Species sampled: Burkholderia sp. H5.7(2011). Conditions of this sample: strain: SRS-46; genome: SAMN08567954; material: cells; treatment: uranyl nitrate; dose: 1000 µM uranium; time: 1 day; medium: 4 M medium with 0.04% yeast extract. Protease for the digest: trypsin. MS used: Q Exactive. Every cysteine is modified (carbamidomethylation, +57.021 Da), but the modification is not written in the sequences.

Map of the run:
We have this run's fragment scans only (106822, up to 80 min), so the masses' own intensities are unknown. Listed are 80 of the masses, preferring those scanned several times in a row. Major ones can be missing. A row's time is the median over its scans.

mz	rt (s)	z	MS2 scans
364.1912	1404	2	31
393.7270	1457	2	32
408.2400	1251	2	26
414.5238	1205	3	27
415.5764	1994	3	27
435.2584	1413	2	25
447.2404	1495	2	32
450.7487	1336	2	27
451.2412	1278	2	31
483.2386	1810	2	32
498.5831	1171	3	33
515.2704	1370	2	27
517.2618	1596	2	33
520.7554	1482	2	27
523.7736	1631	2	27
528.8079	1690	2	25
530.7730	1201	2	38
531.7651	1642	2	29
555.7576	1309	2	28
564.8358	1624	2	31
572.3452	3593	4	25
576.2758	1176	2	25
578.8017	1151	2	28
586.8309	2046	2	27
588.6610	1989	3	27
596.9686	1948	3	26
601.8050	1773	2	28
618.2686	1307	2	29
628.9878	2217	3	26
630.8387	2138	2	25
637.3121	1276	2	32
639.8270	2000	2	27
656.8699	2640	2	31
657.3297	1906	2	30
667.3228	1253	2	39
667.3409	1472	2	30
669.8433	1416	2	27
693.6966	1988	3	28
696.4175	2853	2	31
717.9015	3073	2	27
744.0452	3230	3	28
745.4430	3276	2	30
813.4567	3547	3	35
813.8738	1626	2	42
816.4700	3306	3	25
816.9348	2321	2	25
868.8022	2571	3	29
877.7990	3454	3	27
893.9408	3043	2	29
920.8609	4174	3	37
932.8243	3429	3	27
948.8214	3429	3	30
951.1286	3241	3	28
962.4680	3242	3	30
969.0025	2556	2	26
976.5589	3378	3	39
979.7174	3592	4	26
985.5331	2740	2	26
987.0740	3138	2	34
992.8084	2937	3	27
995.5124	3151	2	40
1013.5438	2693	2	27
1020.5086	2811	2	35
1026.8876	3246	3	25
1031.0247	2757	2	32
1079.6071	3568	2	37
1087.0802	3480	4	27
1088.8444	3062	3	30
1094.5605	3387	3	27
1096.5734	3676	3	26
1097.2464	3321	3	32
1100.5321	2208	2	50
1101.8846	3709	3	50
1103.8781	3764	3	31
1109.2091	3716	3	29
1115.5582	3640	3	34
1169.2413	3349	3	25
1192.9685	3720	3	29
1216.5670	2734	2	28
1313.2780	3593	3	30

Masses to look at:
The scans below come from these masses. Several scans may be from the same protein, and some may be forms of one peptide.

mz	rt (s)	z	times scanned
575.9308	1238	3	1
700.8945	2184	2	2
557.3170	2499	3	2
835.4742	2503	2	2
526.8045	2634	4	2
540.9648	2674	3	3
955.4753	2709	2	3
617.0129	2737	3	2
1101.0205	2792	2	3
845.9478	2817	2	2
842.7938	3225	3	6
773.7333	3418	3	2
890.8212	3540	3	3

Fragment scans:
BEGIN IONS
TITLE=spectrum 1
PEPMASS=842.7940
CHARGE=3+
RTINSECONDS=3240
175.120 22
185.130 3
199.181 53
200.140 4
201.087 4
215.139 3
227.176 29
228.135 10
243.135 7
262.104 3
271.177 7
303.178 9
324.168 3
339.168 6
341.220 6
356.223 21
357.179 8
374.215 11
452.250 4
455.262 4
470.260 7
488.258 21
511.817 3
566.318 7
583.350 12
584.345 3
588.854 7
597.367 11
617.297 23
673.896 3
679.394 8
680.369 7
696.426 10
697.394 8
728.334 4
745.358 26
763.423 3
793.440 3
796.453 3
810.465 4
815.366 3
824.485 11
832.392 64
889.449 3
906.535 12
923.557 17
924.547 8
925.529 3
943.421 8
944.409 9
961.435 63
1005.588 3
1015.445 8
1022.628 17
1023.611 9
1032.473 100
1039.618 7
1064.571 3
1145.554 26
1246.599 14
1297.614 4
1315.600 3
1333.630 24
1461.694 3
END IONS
Putative peptide: not identified

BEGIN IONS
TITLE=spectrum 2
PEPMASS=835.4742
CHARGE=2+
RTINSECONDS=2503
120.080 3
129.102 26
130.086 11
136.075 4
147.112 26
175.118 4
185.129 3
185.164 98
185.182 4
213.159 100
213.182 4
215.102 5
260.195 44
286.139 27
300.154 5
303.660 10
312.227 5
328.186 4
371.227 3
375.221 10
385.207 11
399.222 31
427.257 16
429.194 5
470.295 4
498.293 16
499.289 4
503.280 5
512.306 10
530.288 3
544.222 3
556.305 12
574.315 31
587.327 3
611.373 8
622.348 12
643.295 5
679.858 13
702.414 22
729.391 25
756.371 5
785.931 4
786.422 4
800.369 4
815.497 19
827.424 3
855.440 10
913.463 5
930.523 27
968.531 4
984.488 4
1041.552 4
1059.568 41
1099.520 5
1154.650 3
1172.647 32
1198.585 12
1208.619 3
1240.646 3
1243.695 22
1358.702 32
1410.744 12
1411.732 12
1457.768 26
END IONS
Putative peptide: unidentified

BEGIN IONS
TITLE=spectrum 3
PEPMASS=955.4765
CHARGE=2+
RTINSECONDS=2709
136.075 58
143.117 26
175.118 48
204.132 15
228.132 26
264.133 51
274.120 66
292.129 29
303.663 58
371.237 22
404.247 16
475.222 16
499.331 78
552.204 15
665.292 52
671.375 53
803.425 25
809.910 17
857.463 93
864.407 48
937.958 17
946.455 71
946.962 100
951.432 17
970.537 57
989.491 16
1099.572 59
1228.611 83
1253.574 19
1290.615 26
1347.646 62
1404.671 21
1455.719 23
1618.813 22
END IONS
Putative peptide: QYYNLEEIWGDKPVR
Confidence in the match: 99%
From: Ribosomal silencing factor RsfS (rsfS, A0AAX2RMQ6, Burkholderia cepacia)
Explained peaks: y1 at 175.12, y3 at 371.24, y4 at 499.33, y6 at 671.38, y7 at 857.46, y8 at 970.54, y9 at 1099.57, y10 at 1228.61, y13 at 1618.81, y13^2+ at 809.91, b2 at 292.13, b2-18 at 274.12, b4-17 at 552.20, b5-17 at 665.29, a2 at 264.13, prec-18^2+ at 946.46, prec-17^2+ at 946.96, int. NL at 228.13, immonium Y at 136.08

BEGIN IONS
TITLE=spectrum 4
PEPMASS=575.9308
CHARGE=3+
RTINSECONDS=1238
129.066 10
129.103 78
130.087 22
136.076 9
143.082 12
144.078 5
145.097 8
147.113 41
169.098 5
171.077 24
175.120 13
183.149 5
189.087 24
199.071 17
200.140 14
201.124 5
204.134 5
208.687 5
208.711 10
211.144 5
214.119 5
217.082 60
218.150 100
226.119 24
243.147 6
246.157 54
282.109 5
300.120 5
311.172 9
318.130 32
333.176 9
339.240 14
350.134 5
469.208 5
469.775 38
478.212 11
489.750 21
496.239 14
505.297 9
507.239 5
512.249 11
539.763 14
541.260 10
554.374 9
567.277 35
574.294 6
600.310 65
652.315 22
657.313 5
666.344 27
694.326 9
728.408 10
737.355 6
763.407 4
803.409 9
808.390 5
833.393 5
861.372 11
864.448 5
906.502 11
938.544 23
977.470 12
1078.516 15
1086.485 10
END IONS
Putative peptide: no confident match
Part of the spectrum fits: AAAPLKPAADAR [z=2] - b2 at 143.08, y1 at 175.12, b3 at 214.12, y2 at 246.16, b4 at 311.17, y6 at 600.31, y7 at 728.41, b10 at 906.50, y9 at 938.54

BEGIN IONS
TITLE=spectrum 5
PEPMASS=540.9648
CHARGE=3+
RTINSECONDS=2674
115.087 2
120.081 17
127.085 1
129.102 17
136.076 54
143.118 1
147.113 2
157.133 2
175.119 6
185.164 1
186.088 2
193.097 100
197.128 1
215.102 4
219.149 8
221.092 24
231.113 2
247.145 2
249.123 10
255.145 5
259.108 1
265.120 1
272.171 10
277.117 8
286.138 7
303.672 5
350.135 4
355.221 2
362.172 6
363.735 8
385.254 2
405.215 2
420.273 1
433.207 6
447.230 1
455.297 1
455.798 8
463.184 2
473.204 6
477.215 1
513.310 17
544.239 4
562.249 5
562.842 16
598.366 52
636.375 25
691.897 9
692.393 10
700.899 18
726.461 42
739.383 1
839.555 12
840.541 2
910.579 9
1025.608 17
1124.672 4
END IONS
Putative peptide: no peptide assigned

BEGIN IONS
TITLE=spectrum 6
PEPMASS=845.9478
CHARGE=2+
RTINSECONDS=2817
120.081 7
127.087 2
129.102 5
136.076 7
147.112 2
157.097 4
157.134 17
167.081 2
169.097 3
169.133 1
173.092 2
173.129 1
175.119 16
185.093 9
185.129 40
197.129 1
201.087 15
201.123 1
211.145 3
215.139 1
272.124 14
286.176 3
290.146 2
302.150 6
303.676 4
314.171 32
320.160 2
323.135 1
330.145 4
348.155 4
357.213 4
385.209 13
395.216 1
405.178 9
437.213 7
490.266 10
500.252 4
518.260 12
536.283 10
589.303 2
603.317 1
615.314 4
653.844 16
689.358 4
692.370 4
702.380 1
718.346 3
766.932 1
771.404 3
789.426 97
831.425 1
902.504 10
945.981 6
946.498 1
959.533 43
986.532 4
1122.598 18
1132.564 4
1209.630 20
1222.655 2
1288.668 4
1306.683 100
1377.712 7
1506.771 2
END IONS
Putative peptide: LAEAPSYGLPGVVFDR
Confidence in the match: 99%
From: CobQ/CobB/MinD/ParA nucleotide binding domain protein (DM43_5972, A0AA89CJ35, Burkholderia cepacia)
Explained peaks: y1 at 175.12, y2 at 290.15, y3 at 437.21, y4 at 536.28, y6 at 692.37, y7 at 789.43, y8 at 902.50, y9 at 959.53, y10 at 1122.60, y11 at 1209.63, y12 at 1306.68, y12^2+ at 653.84, y13 at 1377.71, y13^2+ at 689.36, y14 at 1506.77, b2 at 185.13, b3 at 314.17, b4 at 385.21, y12-18 at 1288.67, a2 at 157.13, a3 at 286.18, a4 at 357.21, int. GV-28 at 129.10, int. GV at 157.10, int. PS-18 at 167.08, int. AP at 169.10, int. AE-28 at 173.09, int. PS at 185.09, int. AE at 201.09, int. LP at 211.15, int. AEA at 272.12, int. PSY-18 at 330.15, int. PSY at 348.16, int. PSYG at 405.18, int. PSYGL at 518.26, int. PSYGLP at 615.31, immonium F at 120.08, immonium Y at 136.08

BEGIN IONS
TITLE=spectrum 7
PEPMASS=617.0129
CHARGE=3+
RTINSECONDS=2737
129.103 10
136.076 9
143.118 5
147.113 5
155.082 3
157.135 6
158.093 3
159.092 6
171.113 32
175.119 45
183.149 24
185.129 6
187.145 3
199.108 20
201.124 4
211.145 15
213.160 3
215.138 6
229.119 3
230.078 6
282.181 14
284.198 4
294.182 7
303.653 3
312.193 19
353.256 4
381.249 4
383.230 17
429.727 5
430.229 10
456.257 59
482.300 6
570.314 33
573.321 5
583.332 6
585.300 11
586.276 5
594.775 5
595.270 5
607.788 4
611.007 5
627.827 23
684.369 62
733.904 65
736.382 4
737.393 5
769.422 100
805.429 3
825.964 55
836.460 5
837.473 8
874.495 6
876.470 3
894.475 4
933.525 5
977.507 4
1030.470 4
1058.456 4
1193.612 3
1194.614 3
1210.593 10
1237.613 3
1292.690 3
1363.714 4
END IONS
Putative peptide: TPLAVLDLDGLRPTPDR
Confidence in the match: 99%
From: 16S rRNA (Guanine(966)-N(2))-methyltransferase RsmD (WJ96_11015, A0AAW3MTQ3, Burkholderia ubonensis)
Explained peaks: y1 at 175.12, y5 at 585.30, y8^2+ at 456.26, y10^2+ at 570.31, y11^2+ at 627.83, y12^2+ at 684.37, y13^2+ at 733.90, y14^2+ at 769.42, y15^2+ at 825.96, y16^2+ at 874.50, y16^3+ at 583.33, b2 at 199.11, b3 at 312.19, b4 at 383.23, b5 at 482.30, y1-17 at 158.09, y8-17 at 894.48, y11-17 at 1237.61, b3-18 at 294.18, a2 at 171.11, a3 at 284.20, prec-18^3+ at 611.01, int. LA-28 at 157.14, int. PL-28 at 183.15, int. LA at 185.13, int. LD-28 at 201.12, int. PL at 211.15, int. VL at 213.16, int. LD at 229.12, int. PLA at 282.18, int. PLAV at 381.25

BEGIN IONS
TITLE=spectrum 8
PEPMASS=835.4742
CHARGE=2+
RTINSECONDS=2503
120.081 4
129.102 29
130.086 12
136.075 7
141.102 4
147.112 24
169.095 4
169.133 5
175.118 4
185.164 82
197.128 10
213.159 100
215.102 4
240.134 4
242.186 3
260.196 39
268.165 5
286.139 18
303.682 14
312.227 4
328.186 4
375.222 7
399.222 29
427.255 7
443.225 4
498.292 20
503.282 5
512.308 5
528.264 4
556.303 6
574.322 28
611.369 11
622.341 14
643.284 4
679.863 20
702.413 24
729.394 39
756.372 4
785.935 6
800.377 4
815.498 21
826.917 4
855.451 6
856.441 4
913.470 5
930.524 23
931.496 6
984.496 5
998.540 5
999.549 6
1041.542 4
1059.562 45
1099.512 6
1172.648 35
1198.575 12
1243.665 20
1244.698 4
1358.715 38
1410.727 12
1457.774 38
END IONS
Putative peptide: VIVDALEDVK[+14.0157]AQDIK
Confidence in the match: 30%
Other possibilities: VIVDALED[+14.0157]VKAQDIK, probability 15%
From: Ribosomal silencing factor RsfS (rsfS, A0AAX2RMQ6, Burkholderia cepacia), if the peptide is right
Explained peaks for the first candidate: y1 at 147.11, y2 at 260.20, y3 at 375.22, y4 at 503.28, y5 at 574.32, y7 at 815.50, y8 at 930.52, y9 at 1059.56, y10 at 1172.65, y11^2+ at 622.34, y12 at 1358.72, y12^2+ at 679.86, y13 at 1457.77, y13^2+ at 729.39, y14^2+ at 785.94, b2 at 213.16, b3 at 312.23, b4 at 427.26, b5 at 498.29, b6 at 611.37, b8 at 855.45, b13 at 1410.73, y1-18 at 129.10, y1-17 at 130.09, y2-18 at 242.19, y5-18 at 556.30, y9-18 at 1041.54, a2 at 185.16, int. VD at 215.10, int. VDA at 286.14, int. IVD at 328.19, int. IVDA at 399.22

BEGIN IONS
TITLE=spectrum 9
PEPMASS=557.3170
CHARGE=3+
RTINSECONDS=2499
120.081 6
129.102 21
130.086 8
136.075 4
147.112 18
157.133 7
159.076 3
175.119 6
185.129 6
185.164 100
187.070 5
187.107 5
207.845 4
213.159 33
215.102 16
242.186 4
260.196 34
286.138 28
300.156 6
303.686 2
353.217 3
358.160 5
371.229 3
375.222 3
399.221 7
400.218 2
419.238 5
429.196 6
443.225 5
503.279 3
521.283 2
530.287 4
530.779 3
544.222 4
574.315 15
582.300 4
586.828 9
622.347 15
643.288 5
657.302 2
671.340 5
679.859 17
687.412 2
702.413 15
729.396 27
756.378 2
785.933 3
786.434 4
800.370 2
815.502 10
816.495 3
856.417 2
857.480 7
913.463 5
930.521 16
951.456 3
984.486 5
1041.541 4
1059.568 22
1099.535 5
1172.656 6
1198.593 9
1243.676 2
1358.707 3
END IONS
Putative peptide: not identified

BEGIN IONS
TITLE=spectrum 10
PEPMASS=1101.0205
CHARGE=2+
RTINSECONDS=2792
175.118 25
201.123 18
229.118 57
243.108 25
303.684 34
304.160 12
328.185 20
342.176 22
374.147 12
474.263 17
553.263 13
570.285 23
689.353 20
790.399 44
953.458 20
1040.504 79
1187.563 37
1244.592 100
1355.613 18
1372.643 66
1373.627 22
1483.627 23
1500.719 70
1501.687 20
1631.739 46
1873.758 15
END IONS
Putative peptide: unassigned

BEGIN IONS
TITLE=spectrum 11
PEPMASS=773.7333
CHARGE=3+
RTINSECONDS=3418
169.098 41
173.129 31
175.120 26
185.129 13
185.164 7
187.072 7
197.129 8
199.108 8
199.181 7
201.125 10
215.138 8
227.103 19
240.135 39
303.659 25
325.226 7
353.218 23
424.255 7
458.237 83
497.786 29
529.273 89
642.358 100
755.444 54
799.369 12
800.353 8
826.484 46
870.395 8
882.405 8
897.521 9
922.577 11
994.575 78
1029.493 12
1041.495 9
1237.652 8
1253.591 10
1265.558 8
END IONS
Putative peptide: not identified

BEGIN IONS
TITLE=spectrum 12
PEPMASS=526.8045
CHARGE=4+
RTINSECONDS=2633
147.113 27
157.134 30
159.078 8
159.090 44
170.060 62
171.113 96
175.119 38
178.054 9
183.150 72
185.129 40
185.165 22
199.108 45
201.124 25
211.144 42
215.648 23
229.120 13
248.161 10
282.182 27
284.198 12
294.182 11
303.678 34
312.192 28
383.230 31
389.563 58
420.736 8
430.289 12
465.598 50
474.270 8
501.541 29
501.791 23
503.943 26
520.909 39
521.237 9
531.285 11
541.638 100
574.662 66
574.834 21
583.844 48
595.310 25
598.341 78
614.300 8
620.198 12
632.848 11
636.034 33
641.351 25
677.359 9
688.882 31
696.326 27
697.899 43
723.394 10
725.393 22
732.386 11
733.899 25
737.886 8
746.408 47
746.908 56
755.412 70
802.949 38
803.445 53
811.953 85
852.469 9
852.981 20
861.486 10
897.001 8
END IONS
Against scan 7, this peptide measures about 255.17 Da heavier. Shared peaks include scan 7's b2, b3, b4 and y1. Moved by the same mass, divided by the ion's charge: that scan's y8^2+ to 583.84 (y10^2+ here), y10^2+ to 697.90 (y12^2+ here), y11^2+ to 755.41 (y13^2+ here), y12^2+ to 811.95 (y14^2+ here), y13^2+ to 861.49 (y15^2+ here).
Putative peptide: TPLAVLDLDGLRPTPDRVR
Confidence in the match: 99%
From: 16S rRNA (Guanine(966)-N(2))-methyltransferase RsmD (WJ96_11015, A0AAW3MTQ3, Burkholderia ubonensis)
Explained peaks: y1 at 175.12, y3 at 430.29, y3^2+ at 215.65, y7^2+ at 420.74, y10^2+ at 583.84, y10^3+ at 389.56, y11^2+ at 641.35, y12^2+ at 697.90, y12^3+ at 465.60, y13^2+ at 755.41, y13^3+ at 503.94, y14^2+ at 811.95, y14^3+ at 541.64, y15^2+ at 861.49, y15^3+ at 574.66, y16^2+ at 897.00, y16^3+ at 598.34, y17^3+ at 636.03, y18^4+ at 501.54, b2 at 199.11, b3 at 312.19, b4 at 383.23, y10-18^2+ at 574.83, y11-17^2+ at 632.85, y13-18^2+ at 746.41, y14-18^2+ at 802.95, y14-17^2+ at 803.45, y15-17^2+ at 852.98, b3-18 at 294.18, a2 at 171.11, a3 at 284.20, int. LA-28 at 157.13, int. PL-28 at 183.15, int. LA at 185.13, int. LD-28 at 201.12, int. PL at 211.14, int. LD at 229.12, int. PLA at 282.18, y18^4+ 13C at 501.79, y13-18^2+ 13C at 746.91

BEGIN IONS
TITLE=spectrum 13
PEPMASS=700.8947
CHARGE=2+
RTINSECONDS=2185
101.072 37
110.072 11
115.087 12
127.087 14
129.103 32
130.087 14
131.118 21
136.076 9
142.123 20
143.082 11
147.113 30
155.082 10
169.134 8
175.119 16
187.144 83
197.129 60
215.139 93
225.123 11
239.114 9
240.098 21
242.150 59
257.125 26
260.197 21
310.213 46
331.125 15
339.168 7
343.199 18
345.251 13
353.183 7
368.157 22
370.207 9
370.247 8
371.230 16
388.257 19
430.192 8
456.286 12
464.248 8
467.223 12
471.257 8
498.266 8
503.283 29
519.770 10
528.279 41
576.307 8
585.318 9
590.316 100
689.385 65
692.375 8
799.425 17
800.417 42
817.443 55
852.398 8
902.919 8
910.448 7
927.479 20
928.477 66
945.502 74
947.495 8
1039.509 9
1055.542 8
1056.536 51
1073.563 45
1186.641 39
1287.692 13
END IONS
Putative peptide: ITLQQQVSDQLK
Confidence in the match: 99%
From: CobQ/CobB/MinD/ParA nucleotide binding domain protein (DM43_5972, A0AA89CJ35, Burkholderia cepacia)
Explained peaks: y1 at 147.11, y2 at 260.20, y3 at 388.26, y4 at 503.28, y5 at 590.32, y6 at 689.39, y7 at 817.44, y8 at 945.50, y9 at 1073.56, y10 at 1186.64, y11 at 1287.69, b2 at 215.14, b4 at 456.29, y1-18 at 129.10, y1-17 at 130.09, y3-18 at 370.25, y3-17 at 371.23, y7-18 at 799.43, y7-17 at 800.42, y8-17 at 928.48, y8-18^2+ at 464.25, y9-18 at 1055.54, y9-17 at 1056.54, y9-18^2+ at 528.28, y10-17^2+ at 585.32, b2-18 at 197.13, b3-18 at 310.21, a2 at 187.14, prec-17^2+ at 692.38, int. LQ at 242.15, int. QQ at 257.13, int. SDQ at 331.13, int. TLQ at 343.20, int. LQQ at 370.21, int. QVSD at 430.19, int. TLQQ at 471.26, int. LQQQ at 498.27, immonium Q at 101.07

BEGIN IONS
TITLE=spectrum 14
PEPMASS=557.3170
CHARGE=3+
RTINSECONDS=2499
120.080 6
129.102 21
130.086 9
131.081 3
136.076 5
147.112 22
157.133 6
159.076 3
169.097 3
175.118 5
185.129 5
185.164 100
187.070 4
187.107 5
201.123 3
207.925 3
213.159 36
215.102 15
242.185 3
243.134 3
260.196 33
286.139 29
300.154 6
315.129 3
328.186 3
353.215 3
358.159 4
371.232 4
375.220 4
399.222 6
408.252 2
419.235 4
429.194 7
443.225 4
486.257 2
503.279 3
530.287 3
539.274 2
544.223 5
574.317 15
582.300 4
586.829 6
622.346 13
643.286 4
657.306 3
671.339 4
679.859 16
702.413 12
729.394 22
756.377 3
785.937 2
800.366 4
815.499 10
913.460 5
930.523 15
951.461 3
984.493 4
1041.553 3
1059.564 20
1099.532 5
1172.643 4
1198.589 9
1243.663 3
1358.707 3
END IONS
Putative peptide: no peptide assigned

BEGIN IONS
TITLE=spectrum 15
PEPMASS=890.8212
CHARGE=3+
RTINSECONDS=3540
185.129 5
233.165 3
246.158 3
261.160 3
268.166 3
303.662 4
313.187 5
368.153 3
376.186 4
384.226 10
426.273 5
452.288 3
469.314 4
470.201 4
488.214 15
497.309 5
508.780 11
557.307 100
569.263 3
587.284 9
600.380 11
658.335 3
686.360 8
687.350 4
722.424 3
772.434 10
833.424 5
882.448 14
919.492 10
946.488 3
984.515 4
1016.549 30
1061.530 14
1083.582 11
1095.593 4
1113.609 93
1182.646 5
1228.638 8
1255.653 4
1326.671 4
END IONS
Putative peptide: LAAGLAPGAFDVVFLDPPFGDAAVLAR
Confidence in the match: 99%
From: 16S rRNA (Guanine(966)-N(2))-methyltransferase RsmD (WJ96_11015, A0AAW3MTQ3, Burkholderia ubonensis)
Explained peaks: y2 at 246.16, y6 at 600.38, y8 at 772.43, y9 at 919.49, y10 at 1016.55, y10^2+ at 508.78, y11 at 1113.61, y11^2+ at 557.31, y12 at 1228.64, b2 at 185.13, b4 at 313.19, b5 at 426.27, b6 at 497.31, b9 at 722.42, b11 at 984.52, b12 at 1083.58, b13 at 1182.65, y11-18 at 1095.59, a6 at 469.31, int. FL-28 at 233.17, int. FL at 261.16, int. FLD at 376.19, int. PGAFD at 488.21, int. PGAFDV at 587.28

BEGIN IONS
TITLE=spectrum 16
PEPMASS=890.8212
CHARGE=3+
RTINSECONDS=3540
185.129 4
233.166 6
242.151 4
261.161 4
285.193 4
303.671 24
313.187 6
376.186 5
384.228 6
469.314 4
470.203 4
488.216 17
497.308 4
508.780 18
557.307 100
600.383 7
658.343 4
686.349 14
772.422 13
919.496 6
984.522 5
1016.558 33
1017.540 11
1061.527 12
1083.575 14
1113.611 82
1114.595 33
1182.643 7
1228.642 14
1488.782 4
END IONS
Same precursor as scan 15 and at about the same time. The peaks in common include scan 15's y6, y8, y9, y10, y10^2+, y11, y11^2+ and y12.
Putative peptide: LAAGLAPGAFDVVFLDPPFGDAAVLAR
Confidence in the match: 90%
From: 16S rRNA (Guanine(966)-N(2))-methyltransferase RsmD (WJ96_11015, A0AAW3MTQ3, Burkholderia ubonensis)
Explained peaks: y6 at 600.38, y8 at 772.42, y9 at 919.50, y10 at 1016.56, y10^2+ at 508.78, y11 at 1113.61, y11^2+ at 557.31, y12 at 1228.64, y14 at 1488.78, b2 at 185.13, b4 at 313.19, b6 at 497.31, b11 at 984.52, b12 at 1083.58, b13 at 1182.64, y22-17^2+ at 1114.60, a4 at 285.19, a6 at 469.31, int. FL-28 at 233.17, int. AGL at 242.15, int. FL at 261.16, int. FLD at 376.19, int. PGAFD at 488.22

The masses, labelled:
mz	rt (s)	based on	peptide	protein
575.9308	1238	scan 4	unassigned	-
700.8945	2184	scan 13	ITLQQQVSDQLK	CobQ/CobB/MinD/ParA nucleotide binding domain protein (A0AA89CJ35)
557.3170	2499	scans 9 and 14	unassigned	-
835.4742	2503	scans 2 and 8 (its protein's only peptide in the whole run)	VIVDALEDVK[+14.0157]AQDIK (only a guess)	rsfS, if the peptide is right (rests on one peptide)
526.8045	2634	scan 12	TPLAVLDLDGLRPTPDRVR	16S rRNA (Guanine(966)-N(2))-methyltransferase RsmD (A0AAW3MTQ3)
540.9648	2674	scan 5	unassigned	-
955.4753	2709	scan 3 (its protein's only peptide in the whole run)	QYYNLEEIWGDKPVR	rsfS (rests on one peptide)
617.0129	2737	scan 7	TPLAVLDLDGLRPTPDR	16S rRNA (Guanine(966)-N(2))-methyltransferase RsmD (A0AAW3MTQ3)
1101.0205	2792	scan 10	unassigned	-
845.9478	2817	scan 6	LAEAPSYGLPGVVFDR	CobQ/CobB/MinD/ParA nucleotide binding domain protein (A0AA89CJ35)
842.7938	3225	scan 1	unassigned	-
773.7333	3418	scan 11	unassigned	-
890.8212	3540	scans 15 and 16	LAAGLAPGAFDVVFLDPPFGDAAVLAR	16S rRNA (Guanine(966)-N(2))-methyltransferase RsmD (A0AAW3MTQ3)

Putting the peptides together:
- Scans 6 and 13: 2 peptides of CobQ/CobB/MinD/ParA nucleotide binding domain protein (DM43_5972, A0AA89CJ35, Burkholderia cepacia). These scans cover residues 190-201 and 219-234 of its 259 residues.
- Scans 7, 12, 15 and 16: 3 peptides of 16S rRNA (Guanine(966)-N(2))-methyltransferase RsmD (WJ96_11015, A0AAW3MTQ3, Burkholderia ubonensis). These scans cover residues 34-52 and 125-151 of its 207 residues.